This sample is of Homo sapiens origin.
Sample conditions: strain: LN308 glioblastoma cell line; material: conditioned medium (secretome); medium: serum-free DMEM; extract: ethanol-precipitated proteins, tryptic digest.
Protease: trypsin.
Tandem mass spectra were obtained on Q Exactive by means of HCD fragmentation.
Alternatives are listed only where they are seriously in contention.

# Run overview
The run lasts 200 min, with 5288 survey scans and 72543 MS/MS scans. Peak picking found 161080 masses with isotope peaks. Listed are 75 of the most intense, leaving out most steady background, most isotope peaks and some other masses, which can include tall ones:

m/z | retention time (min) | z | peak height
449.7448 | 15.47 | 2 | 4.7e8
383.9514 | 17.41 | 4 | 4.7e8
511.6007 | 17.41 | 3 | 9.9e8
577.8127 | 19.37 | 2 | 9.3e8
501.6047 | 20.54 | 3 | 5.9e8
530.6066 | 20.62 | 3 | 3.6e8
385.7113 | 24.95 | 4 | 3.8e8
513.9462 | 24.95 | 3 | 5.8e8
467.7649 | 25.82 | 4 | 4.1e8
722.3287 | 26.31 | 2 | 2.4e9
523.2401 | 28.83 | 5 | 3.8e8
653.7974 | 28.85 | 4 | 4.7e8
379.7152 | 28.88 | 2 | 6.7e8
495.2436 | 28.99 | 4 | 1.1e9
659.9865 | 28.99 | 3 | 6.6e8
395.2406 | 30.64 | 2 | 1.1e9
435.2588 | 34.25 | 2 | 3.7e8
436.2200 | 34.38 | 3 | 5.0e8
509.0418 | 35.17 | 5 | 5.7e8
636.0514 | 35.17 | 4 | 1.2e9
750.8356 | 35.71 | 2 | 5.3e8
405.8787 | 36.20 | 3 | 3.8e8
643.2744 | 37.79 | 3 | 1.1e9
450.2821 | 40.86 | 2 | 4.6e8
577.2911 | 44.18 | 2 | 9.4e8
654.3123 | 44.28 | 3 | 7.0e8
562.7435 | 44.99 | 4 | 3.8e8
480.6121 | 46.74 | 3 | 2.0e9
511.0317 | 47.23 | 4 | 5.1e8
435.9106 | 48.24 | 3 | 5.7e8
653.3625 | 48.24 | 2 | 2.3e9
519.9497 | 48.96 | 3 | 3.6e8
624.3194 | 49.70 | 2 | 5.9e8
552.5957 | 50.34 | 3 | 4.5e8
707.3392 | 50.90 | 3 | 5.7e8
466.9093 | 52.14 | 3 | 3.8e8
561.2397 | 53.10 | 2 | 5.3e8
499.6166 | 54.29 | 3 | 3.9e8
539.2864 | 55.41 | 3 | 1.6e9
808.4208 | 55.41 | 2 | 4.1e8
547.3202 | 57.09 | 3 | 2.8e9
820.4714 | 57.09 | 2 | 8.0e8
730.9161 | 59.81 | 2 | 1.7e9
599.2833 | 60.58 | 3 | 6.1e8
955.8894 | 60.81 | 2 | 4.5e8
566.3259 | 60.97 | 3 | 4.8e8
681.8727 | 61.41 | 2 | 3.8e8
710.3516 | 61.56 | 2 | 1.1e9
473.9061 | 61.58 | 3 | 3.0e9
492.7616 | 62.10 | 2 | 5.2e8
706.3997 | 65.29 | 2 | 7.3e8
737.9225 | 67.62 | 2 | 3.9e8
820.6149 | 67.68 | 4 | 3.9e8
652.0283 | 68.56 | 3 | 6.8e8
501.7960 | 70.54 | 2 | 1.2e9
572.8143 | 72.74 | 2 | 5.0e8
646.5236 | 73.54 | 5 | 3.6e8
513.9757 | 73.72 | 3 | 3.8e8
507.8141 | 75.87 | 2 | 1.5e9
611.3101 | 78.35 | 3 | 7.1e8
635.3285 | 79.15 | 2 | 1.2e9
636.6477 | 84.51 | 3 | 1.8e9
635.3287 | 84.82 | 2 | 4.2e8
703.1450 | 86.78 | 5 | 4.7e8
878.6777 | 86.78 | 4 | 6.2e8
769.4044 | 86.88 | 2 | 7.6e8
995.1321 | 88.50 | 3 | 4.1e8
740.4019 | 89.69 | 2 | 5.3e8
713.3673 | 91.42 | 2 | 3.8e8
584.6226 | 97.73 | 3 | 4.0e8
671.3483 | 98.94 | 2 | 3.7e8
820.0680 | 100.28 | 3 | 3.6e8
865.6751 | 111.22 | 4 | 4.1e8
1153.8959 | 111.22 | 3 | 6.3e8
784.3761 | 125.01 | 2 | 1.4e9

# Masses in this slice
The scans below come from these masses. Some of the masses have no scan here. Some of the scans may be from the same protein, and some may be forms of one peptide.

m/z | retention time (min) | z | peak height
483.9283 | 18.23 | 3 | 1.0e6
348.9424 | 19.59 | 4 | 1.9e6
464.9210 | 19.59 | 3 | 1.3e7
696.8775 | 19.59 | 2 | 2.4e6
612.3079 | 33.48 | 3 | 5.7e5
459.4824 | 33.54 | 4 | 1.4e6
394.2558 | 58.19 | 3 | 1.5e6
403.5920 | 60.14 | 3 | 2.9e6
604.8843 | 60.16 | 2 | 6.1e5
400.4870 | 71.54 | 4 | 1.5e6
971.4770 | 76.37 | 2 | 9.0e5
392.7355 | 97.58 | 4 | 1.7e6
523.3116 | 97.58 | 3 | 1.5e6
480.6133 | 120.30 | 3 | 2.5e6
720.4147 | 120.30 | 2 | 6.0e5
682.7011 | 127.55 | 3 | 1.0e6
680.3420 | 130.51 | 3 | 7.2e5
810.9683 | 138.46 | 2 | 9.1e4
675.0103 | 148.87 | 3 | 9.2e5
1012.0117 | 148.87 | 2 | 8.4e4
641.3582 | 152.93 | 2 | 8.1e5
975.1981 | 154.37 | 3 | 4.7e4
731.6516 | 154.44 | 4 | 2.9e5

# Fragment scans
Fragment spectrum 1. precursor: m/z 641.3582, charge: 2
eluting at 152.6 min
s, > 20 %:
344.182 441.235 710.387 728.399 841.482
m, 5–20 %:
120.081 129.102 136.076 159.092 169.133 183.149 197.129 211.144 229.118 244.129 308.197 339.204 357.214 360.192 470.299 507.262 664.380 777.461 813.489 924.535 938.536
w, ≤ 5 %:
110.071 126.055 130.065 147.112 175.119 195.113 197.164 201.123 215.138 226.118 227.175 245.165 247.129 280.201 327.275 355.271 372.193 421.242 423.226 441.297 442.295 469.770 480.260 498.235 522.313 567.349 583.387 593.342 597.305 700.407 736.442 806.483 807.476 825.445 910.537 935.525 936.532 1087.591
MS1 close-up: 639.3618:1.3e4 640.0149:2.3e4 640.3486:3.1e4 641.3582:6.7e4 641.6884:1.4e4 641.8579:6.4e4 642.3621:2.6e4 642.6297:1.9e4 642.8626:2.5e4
Call: [-17.0265]-QFIDKLLPPID
Certainty: 0.99
Peaks accounted for:
immonium F 120.08
internal LP-CO 183.15
internal PP 195.11
internal LP 211.14
internal LL 227.18
y2-H2O 229.12
internal DK 244.13
y2 247.13
internal LPP 308.20
y3 344.18
internal KLL 355.27
internal IDK 357.21
b3 372.19
b7++ 421.24
y4-H2O 423.23
y4 441.24
b8++ 469.77
internal IDKL 470.30
b5-H2O 597.31
a6 700.41
b6-H2O 710.39
b6 728.40
a7 813.49
b7 841.48
a8 910.54
b8 938.54

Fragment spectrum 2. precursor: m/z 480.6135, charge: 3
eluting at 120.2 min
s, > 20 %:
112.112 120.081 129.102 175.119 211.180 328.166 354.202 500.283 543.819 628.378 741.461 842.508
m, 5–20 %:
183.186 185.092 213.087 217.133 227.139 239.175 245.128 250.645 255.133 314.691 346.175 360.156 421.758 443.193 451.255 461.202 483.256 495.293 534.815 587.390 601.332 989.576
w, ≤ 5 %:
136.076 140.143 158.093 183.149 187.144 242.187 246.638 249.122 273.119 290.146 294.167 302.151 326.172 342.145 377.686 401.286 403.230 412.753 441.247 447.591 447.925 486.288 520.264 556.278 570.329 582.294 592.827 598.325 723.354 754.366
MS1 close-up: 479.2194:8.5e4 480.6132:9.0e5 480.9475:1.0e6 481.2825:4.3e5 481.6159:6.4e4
Call: [+26.0157]-VLDPFTIKPLDR
Certainty: 0.85
Peaks accounted for:
immonium F 120.08
y1-NH3 158.09
y1 175.12
internal DP-CO 185.09
a2 211.18
internal DP 213.09
internal PF-CO 217.13
b2 239.18
internal IK 242.19
internal PF 245.13
internal FT 249.12
y4++ 250.65
y2-NH3 273.12
y2 290.15
y5++ 314.69
internal LDP 326.17
internal PFT-H2O 328.17
internal PFT 346.18
b3 354.20
internal DPF 360.16
y3 403.23
y7-H2O++ 412.75
y7++ 421.76
b4 451.26
internal DPFT 461.20
y4-NH3 483.26
y8-H2O++ 486.29
y8++ 495.29
y4 500.28
y9-H2O++ 534.82
y9++ 543.82
a5 570.33
b5 598.33
y10++ 601.33
y5 628.38
y6 741.46
y7 842.51
y8 989.58

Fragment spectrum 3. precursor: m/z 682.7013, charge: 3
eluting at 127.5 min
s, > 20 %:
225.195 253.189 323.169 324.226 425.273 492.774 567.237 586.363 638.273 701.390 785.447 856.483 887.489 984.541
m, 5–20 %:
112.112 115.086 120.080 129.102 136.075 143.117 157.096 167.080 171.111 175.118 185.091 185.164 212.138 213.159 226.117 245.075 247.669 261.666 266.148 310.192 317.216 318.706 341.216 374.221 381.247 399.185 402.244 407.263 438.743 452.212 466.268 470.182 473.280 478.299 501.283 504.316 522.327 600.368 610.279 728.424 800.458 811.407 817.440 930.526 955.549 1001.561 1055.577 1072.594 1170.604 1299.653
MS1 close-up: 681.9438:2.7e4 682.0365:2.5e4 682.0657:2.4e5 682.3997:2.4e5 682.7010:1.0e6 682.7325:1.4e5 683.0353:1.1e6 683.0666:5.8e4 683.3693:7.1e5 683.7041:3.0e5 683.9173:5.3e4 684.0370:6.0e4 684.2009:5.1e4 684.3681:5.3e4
Call: [+26.0157]-ILATPPQEDAPSVDIANIR
Certainty: 0.80
Peaks accounted for:
a1 112.11
internal PS-CO 157.10
internal PS-H2O 167.08
y1 175.12
internal PS 185.09
a2 225.20
internal PQ 226.12
internal ED 245.08
b2 253.19
internal PPQ 323.17
b3 324.23
internal PSVD 399.19
y3 402.24
b4-H2O 407.26
b4 425.27
internal PPQE 452.21
internal PQED 470.18
y4 473.28
y9++ 492.77
b5-H2O 504.32
b5 522.33
internal PPQED 567.24
y5 586.36
internal PPQEDA 638.27
y6 701.39
y7 800.46
y15++ 811.41
y8 887.49
y9 984.54
y10 1055.58
y11 1170.60
y12 1299.65

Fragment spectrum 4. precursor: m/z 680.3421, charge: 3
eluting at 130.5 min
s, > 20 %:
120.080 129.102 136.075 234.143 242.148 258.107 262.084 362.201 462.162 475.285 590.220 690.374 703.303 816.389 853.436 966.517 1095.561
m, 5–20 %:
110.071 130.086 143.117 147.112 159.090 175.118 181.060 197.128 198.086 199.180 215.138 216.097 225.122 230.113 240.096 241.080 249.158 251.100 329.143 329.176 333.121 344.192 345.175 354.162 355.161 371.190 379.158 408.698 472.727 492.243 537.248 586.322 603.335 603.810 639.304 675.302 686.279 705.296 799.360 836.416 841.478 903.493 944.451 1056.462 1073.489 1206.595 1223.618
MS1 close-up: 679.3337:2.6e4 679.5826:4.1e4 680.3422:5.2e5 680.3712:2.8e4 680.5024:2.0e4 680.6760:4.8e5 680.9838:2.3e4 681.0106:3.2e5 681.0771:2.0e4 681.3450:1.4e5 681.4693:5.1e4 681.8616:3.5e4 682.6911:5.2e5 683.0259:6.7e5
Call: NM[+15.9949]AEQIIQEIYSQIQSK
Certainty: 0.99
Peaks accounted for:
y1-H2O 129.10
y1-NH3 130.09
immonium Y 136.08
y1 147.11
b2-CH4SO 198.09
internal SQ 216.10
internal EQ-CO 230.11
y2 234.14
internal EQ-H2O 240.10
internal QI 242.15
internal YS 251.10
internal EQ 258.11
b2 262.08
internal AEQ 329.14
b3 333.12
y3-H2O 344.19
y3-NH3 345.18
y3 362.20
internal EQI 371.19
internal YSQ 379.16
b4 462.16
y4 475.29
internal IYSQ 492.24
b5 590.22
b6-CH4SO 639.30
b6-NH3 686.28
y6 690.37
b6 703.30
b7-NH3 799.36
b7 816.39
y7-NH3 836.42
y7 853.44
b8 944.45
y8 966.52
b9-NH3 1056.46
b9 1073.49
y9 1095.56
y10-NH3 1206.60
y10 1223.62

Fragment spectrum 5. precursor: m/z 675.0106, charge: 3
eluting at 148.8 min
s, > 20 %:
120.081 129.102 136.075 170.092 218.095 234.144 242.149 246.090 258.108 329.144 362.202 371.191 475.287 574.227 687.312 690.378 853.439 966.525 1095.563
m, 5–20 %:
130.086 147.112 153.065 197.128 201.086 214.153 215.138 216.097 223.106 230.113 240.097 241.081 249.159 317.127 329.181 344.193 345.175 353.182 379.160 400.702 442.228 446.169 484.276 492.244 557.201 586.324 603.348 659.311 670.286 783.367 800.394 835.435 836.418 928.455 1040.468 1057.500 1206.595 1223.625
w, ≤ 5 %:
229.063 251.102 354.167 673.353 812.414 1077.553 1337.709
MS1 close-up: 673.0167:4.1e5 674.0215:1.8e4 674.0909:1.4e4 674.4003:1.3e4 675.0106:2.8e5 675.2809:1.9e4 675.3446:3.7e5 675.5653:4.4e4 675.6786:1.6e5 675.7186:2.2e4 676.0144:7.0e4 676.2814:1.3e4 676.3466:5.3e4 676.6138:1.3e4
Compared with scan 4, this peptide measures about 15.99 Da lighter. The peaks in common include scan 4's y2, y3, y4, y6, y7, y8, y9 and y10. Shifted by that mass: scan 4's b2 to 246.09, b3 to 317.13, b4 to 446.17, b5 to 574.23, b6 to 687.31.
Call: NMAEQIIQEIYSQIQSK
Certainty: 0.99
Peaks accounted for:
y1-H2O 129.10
y1-NH3 130.09
immonium Y 136.08
y1 147.11
internal AE 201.09
internal QI-CO 214.15
internal SQ 216.10
a2 218.10
internal YS-CO 223.11
b2-NH3 229.06
internal EQ-CO 230.11
y2 234.14
internal EQ-H2O 240.10
internal QI 242.15
b2 246.09
internal YS 251.10
internal EQ 258.11
b3 317.13
internal AEQ 329.14
internal SQI 329.18
y3-H2O 344.19
y3-NH3 345.18
internal EQI-H2O 353.18
y3 362.20
internal EQI 371.19
internal YSQ 379.16
internal AEQI 442.23
b4 446.17
y4 475.29
internal EQII 484.28
internal IYSQ 492.24
b5-NH3 557.20
b5 574.23
y5 603.35
b6-NH3 670.29
y6-NH3 673.35
b6 687.31
y6 690.38
b7-NH3 783.37
b7 800.39
y7-H2O 835.44
y7-NH3 836.42
y7 853.44
b8 928.46
y8 966.53
b9-NH3 1040.47
b9 1057.50
y9-H2O 1077.55
y9 1095.56
y10-NH3 1206.60
y10 1223.63

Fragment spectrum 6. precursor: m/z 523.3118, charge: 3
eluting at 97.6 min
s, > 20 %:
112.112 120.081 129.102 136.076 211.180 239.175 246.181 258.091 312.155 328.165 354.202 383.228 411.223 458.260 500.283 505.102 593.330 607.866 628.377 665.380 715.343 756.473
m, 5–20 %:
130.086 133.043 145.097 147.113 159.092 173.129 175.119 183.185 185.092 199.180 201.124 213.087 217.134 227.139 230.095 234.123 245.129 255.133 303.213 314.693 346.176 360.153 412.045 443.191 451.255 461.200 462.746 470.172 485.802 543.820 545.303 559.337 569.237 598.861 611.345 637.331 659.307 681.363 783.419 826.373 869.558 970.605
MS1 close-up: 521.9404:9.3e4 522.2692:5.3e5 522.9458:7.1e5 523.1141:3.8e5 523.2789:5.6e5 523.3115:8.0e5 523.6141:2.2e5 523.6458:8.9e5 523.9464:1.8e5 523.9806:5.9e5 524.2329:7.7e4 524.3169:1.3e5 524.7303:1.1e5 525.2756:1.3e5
Relative to scan 2, this peptide measures about 128.09 Da heavier. Recurring here: that scan's b2, b3 and b4. Shifted by that mass, divided by the ion's charge: scan 2's y1 to 303.21 (y2 here), y4 to 628.38 (y5 here), y4++ to 314.69 (y5++ here), y5 to 756.47 (y6 here), y6 to 869.56 (y7 here).
Call: [+26.0157]-VLDPFTIKPLDRK
Certainty: 0.85
Peaks accounted for:
immonium F 120.08
y1-H2O 129.10
y1-NH3 130.09
y1 147.11
a2 211.18
b2 239.18
y2 303.21
y5++ 314.69
internal PFT-H2O 328.17
internal PFT 346.18
b3 354.20
internal DPF 360.15
b4 451.26
internal DPFT 461.20
y8++ 485.80
y9++ 559.34
y10-H2O++ 598.86
y10++ 607.87
y5-NH3 611.35
y5 628.38
y11++ 665.38
b6-H2O 681.36
y6 756.47
y7 869.56
y8 970.61

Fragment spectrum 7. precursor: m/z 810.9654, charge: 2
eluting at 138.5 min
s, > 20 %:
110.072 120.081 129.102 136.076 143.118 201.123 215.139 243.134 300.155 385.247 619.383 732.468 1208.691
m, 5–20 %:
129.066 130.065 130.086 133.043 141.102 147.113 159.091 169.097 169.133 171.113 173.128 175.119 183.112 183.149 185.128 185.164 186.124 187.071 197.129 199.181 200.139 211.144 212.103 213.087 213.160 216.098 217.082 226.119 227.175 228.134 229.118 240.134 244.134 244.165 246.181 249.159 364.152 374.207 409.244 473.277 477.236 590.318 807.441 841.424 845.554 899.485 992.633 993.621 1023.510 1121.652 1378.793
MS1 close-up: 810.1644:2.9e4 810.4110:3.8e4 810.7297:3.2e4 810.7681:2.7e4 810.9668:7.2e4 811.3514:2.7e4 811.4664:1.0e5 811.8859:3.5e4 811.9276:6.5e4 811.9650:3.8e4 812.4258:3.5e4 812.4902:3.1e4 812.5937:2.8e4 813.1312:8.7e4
Call: LEGISEFLLPLYVK
Certainty: 0.99
Peaks accounted for:
immonium F 120.08
y1-H2O 129.10
y1-NH3 130.09
immonium Y 136.08
internal GI-CO 143.12
y1 147.11
internal GI 171.11
internal IS-CO 173.13
internal IS-H2O 183.11
internal LP-CO 183.15
internal EG 187.07
internal LL-CO 199.18
internal IS 201.12
internal LP 211.14
a2 215.14
internal SE 217.08
internal LL 227.18
b2 243.13
y2 246.18
b3 300.16
internal SEF 364.15
internal PLY 374.21
y3 409.24
internal PLYV 473.28
internal ISEF 477.24
y5 619.38
y6 732.47
y7 845.55
y9 1121.65
y10 1208.69
y12 1378.79

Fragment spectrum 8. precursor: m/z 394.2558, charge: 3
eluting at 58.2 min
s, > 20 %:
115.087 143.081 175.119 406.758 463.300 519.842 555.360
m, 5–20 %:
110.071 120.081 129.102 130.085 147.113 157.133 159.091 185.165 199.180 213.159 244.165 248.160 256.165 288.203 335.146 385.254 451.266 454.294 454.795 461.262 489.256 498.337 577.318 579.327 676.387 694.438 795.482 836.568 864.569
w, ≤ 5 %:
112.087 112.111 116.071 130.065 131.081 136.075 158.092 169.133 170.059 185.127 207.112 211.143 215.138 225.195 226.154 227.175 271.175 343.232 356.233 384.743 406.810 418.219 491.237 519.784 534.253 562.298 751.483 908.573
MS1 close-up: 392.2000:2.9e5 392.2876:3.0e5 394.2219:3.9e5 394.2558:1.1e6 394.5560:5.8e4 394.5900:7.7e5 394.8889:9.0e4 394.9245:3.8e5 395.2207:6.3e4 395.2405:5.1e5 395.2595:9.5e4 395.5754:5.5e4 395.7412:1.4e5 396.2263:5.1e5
Call: AALLTGRLPIR
Certainty: 0.99
Peaks accounted for:
immonium R-NH3 112.09
a2 115.09
b2 143.08
internal AL-CO 157.13
y1-NH3 158.09
y1 175.12
internal AL 185.13
internal LL-CO 199.18
internal LP 211.14
internal LT 215.14
internal LL 227.18
b3 256.17
y2-NH3 271.18
y2 288.20
y6++ 356.23
y3 385.25
y7++ 406.76
y8-H2O++ 454.29
y8-H2O++ M+1 454.80
y8++ 463.30
y4 498.34
y9++ 519.84
y10++ 555.36
y6-NH3 694.44
y7-NH3 795.48
y8-NH3 908.57

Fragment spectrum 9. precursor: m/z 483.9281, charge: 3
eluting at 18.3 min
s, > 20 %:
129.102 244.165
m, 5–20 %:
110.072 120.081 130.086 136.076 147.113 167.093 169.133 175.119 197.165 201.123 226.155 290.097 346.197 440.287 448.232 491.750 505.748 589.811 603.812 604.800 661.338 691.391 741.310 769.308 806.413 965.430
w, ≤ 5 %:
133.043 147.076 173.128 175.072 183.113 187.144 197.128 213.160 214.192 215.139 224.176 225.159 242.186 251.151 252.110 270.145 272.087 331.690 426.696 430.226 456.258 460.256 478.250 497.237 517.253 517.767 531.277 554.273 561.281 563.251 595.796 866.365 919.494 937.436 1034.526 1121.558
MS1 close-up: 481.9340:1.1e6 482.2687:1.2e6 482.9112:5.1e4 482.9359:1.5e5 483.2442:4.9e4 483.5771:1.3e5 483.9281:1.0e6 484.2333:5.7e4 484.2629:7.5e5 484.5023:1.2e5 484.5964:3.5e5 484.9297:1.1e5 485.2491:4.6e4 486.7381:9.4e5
Call: KISSDLDGH[+57.0215]PVPK
Certainty: 0.75
Peaks accounted for:
immonium H 110.07
y1-H2O 129.10
y1-NH3 130.09
internal SS-CO 147.08
y1 147.11
internal PV-CO 169.13
internal IS-CO 173.13
internal SS 175.07
internal IS-H2O 183.11
internal PV 197.13
internal IS 201.12
a2 214.19
b2-H2O 224.18
b2-NH3 225.16
y2-H2O 226.16
b2 242.19
y2 244.17
internal GH[+57.0215] 252.11
internal SSD-H2O 272.09
internal SSD 290.10
y6++ 346.20
y4 440.29
internal GH[+57.0215]PV 448.23
y8++ 460.26
p-NH3+++ 478.25
b9-NH3++ 497.24
b9++ 505.75
y9++ 517.77
b5 531.28
b10++ 554.27
y10++ 561.28
y11-H2O++ 595.80
b11++ 603.81
y11++ 604.80
y12++ 661.34
y6 691.39
y7 806.41
y8 919.49
y9 1034.53
y10 1121.56

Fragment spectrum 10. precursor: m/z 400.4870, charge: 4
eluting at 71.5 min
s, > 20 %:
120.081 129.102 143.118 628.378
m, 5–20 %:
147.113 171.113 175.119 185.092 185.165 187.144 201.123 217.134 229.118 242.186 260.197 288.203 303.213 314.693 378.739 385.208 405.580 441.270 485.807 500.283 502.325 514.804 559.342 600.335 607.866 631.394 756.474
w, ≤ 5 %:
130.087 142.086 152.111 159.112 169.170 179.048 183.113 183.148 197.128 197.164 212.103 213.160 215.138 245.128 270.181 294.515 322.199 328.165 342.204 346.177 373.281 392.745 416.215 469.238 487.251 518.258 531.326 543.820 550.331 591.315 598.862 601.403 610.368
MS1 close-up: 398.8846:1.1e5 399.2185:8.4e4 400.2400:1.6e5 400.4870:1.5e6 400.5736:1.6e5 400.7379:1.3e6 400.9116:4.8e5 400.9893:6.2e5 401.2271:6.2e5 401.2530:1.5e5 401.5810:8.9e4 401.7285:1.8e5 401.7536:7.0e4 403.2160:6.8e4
Compared with scan 6, the neutral mass is about 31.01 Da heavier. The peaks in common include scan 6's y1, y2, y5, y5++, y6, y8++, y9++ and y10++. Shifted by that mass: scan 6's b2 to 270.18, b3 to 385.21.
Call: [+57.0215]-VLDPFTIKPLDRK
Certainty: 0.70
Peaks accounted for:
immonium F 120.08
a1 129.10
y1-NH3 130.09
y1 147.11
y2++ 152.11
internal TI-CO 187.14
internal TI-H2O 197.13
internal LD-CO 201.12
internal TI 215.14
internal PF-CO 217.13
internal LD 229.12
a2 242.19
internal PF 245.13
b2 270.18
y2 303.21
y5++ 314.69
internal PFT-H2O 328.17
internal PFT 346.18
y6++ 378.74
b3 385.21
y10+++ 405.58
y8++ 485.81
y4 531.33
y9-H2O++ 550.33
y9++ 559.34
y10-H2O++ 598.86
y10++ 607.87
y5-H2O 610.37
y5 628.38
y6 756.47

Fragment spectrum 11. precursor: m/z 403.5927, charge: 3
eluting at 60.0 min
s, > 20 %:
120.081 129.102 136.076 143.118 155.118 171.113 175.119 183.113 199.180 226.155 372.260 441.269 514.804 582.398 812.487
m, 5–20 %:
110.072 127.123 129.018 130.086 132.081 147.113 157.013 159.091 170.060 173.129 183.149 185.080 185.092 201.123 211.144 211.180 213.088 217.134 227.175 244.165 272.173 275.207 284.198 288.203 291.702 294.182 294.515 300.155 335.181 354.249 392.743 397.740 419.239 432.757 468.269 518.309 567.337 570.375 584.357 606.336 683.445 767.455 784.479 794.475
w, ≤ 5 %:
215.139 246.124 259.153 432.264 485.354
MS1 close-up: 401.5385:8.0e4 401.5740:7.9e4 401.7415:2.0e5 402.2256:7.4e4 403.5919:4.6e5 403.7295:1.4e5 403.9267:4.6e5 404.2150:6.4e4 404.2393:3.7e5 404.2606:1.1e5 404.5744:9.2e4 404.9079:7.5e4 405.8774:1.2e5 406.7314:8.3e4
Call: LLGIETPLPKK
Certainty: 0.99
Peaks accounted for:
y1-H2O 129.10
y1-NH3 130.09
y1 147.11
a2 199.18
b2 227.18
y2 275.21
b3 284.20
y5++ 291.70
internal GIE 300.16
y3-H2O 354.25
y3 372.26
y7-H2O++ 397.74
y5 582.40
y6 683.45
y7-H2O 794.48
y7 812.49

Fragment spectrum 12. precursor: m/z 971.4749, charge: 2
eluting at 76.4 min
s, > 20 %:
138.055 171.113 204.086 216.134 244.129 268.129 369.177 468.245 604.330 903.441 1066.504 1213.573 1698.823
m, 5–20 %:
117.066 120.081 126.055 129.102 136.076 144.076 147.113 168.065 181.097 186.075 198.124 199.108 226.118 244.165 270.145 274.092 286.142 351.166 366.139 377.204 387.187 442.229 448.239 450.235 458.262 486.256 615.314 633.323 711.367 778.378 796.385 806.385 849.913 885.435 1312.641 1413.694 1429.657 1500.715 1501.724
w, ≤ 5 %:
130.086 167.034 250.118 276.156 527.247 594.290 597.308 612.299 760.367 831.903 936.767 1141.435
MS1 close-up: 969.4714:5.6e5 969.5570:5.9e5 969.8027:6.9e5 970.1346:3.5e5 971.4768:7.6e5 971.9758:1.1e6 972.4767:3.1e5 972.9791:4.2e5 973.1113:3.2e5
Call: [+57.0215]-SVPTSTVFYPSDGVATEK
Certainty: 0.65
Peaks accounted for:
a1 117.07
immonium F 120.08
y1-H2O 129.10
y1-NH3 130.09
immonium Y 136.08
y1 147.11
internal VA 171.11
internal PT-H2O 181.10
internal PT 199.11
a2 216.13
b2-H2O 226.12
b2 244.13
internal PTS-H2O 268.13
y2 276.16
internal PTS 286.14
y3 377.20
internal PTST 387.19
b4 442.23
y4 448.24
internal PTSTV 486.26
internal PSDGVA 527.25
y6 604.33
b6-H2O 612.30
internal PTSTVF 633.32
b7-H2O 711.37
y8 806.39
y16++ 849.91
y9-H2O 885.44
y9 903.44
y10 1066.50
y11 1213.57
y12 1312.64
y13 1413.69
y14 1500.72
y14 M+1 1501.72
y16 1698.82

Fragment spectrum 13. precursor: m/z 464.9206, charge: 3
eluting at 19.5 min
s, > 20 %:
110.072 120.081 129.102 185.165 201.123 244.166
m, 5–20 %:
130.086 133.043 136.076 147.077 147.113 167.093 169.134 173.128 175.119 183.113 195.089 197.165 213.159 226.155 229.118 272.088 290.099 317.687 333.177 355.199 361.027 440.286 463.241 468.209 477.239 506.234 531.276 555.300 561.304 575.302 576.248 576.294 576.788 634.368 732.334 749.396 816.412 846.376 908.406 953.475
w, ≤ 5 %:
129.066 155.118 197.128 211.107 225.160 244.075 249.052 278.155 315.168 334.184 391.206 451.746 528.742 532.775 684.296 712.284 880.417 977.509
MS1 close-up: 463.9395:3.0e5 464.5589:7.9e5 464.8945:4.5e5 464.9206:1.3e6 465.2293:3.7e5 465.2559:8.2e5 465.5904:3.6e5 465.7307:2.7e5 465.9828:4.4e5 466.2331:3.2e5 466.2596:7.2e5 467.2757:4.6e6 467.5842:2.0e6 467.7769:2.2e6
Call: KISSDLDGHPVPK
Certainty: 0.99
Peaks accounted for:
immonium H 110.07
y1-H2O 129.10
y1-NH3 130.09
y1 147.11
b2-NH3 225.16
y2-H2O 226.16
y2 244.17
internal SSD-H2O 272.09
internal SSD 290.10
y6++ 317.69
y4 440.29
b9++ 477.24
b5 531.28
y10++ 532.78
b11++ 575.30
y11++ 576.29
y6 634.37
y7 749.40
b8 816.41
b9 953.48
y9 977.51

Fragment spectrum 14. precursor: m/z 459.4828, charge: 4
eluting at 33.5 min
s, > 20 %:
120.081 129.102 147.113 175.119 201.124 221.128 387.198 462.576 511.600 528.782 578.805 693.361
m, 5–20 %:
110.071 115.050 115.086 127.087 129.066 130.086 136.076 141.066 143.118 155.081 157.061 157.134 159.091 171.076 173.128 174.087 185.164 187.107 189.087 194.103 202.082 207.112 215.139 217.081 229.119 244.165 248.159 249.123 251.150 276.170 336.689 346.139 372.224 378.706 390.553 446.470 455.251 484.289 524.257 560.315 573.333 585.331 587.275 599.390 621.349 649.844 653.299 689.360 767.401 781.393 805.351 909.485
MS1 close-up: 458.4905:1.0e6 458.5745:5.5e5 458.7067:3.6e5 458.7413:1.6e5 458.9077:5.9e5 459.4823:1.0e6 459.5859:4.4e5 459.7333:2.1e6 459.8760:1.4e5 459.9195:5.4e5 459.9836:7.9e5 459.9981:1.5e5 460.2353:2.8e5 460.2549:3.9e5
Call: NSTFSEIFKKEHPDR
Certainty: 0.99
Peaks accounted for:
immonium H 110.07
immonium F 120.08
internal ST-H2O 171.08
a2 174.09
y1 175.12
internal ST 189.09
y3++ 194.10
b2 202.08
internal SE 217.08
internal TF-CO 221.13
internal TF 249.12
internal FK 276.17
y3 387.20
y9+++ 390.55
y7++ 455.25
y11+++ 462.58
y12+++ 511.60
y4 524.26
y8++ 528.78
y10++ 649.84
y5 653.30
y11++ 693.36
y6 781.39
y7 909.49

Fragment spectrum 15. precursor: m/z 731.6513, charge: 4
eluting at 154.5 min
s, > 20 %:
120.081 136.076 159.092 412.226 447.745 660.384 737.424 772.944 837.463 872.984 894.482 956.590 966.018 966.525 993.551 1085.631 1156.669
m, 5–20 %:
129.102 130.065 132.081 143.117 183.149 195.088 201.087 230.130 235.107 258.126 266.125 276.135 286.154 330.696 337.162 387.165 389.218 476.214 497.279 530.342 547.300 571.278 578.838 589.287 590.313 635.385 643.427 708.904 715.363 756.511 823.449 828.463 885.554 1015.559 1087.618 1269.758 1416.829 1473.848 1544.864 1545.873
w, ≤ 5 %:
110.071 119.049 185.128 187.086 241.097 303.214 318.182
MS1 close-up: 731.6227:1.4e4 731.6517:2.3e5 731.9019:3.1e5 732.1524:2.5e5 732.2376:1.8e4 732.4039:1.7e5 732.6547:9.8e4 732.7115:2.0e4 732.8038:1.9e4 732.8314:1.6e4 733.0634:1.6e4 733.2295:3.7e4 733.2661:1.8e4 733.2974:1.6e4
Call: GHAAPILYAVWAEAGFLAEAELLNLRK
Certainty: 0.99
Peaks accounted for:
immonium H 110.07
immonium F 120.08
y1-H2O 129.10
immonium Y 136.08
immonium W 159.09
internal LA 185.13
b2 195.09
internal AE 201.09
internal WA-CO 230.13
internal YA 235.11
internal WA 258.13
b3 266.13
internal AGF 276.14
internal VW 286.15
y2 303.21
internal GFL 318.18
b7++ 330.70
b4 337.16
internal WAE 387.17
internal AGFL 389.22
b8++ 412.23
b9++ 447.75
b10++ 497.28
y4 530.34
b6 547.30
y10++ 578.84
b11++ 590.31
y11++ 635.39
y5 643.43
b7 660.38
y13++ 737.42
y6 756.51
y14++ 772.94
b8 823.45
y15-H2O++ 828.46
y15++ 837.46
y16++ 872.98
y7 885.55
b9 894.48
y8 956.59
y17++ 966.02
y17++ M+1 966.53
b10 993.55
y18++ 1015.56
y9 1085.63
y10 1156.67
y11 1269.76
y12 1416.83
y13 1473.85
y14 1544.86
y14 M+1 1545.87

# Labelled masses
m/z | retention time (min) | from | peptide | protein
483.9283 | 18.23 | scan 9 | KISSDLDGH[+57.0215]PVPK (uncertain) | TKT, if the peptide is right
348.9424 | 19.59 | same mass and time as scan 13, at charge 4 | KISSDLDGHPVPK | TKT
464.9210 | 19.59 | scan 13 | KISSDLDGHPVPK | TKT
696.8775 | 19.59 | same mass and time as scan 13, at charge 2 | KISSDLDGHPVPK | TKT
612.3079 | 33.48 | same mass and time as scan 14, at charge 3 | NSTFSEIFKKEHPDR | TKT
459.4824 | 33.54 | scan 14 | NSTFSEIFKKEHPDR | TKT
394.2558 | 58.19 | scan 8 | AALLTGRLPIR | GALNS
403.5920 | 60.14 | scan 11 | LLGIETPLPKK | ICAM1
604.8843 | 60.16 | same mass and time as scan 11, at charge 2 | LLGIETPLPKK | ICAM1
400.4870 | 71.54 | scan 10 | [+57.0215]-VLDPFTIKPLDRK (uncertain) | TKT, if the peptide is right
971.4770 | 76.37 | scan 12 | [+57.0215]-SVPTSTVFYPSDGVATEK (uncertain) | TKT, if the peptide is right
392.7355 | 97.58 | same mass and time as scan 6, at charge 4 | [+26.0157]-VLDPFTIKPLDRK | TKT
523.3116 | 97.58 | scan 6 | [+26.0157]-VLDPFTIKPLDRK | TKT
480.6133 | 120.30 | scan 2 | [+26.0157]-VLDPFTIKPLDR | TKT
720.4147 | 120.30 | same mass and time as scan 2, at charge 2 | [+26.0157]-VLDPFTIKPLDR | TKT
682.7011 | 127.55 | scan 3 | [+26.0157]-ILATPPQEDAPSVDIANIR (uncertain) | TKT, if the peptide is right
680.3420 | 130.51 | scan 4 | NM[+15.9949]AEQIIQEIYSQIQSK | TKT
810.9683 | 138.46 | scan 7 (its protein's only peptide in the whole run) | LEGISEFLLPLYVK | SGCZ (rests on one peptide)
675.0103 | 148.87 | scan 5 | NMAEQIIQEIYSQIQSK | TKT
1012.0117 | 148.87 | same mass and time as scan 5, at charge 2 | NMAEQIIQEIYSQIQSK | TKT
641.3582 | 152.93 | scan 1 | [-17.0265]-QFIDKLLPPID | LYPLA1
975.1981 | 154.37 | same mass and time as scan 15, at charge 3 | GHAAPILYAVWAEAGFLAEAELLNLRK | TKT
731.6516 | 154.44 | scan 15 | GHAAPILYAVWAEAGFLAEAELLNLRK | TKT

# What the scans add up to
- Scans 2, 4, 5, 6, 13, 14 and 15: 6 peptides of Transketolase (TKT, P29401). These scans cover residues 76-114, 265-281, 344-358 and 531-543 of its 623 residues. Scans 3, 9, 10 and 12 may belong here too.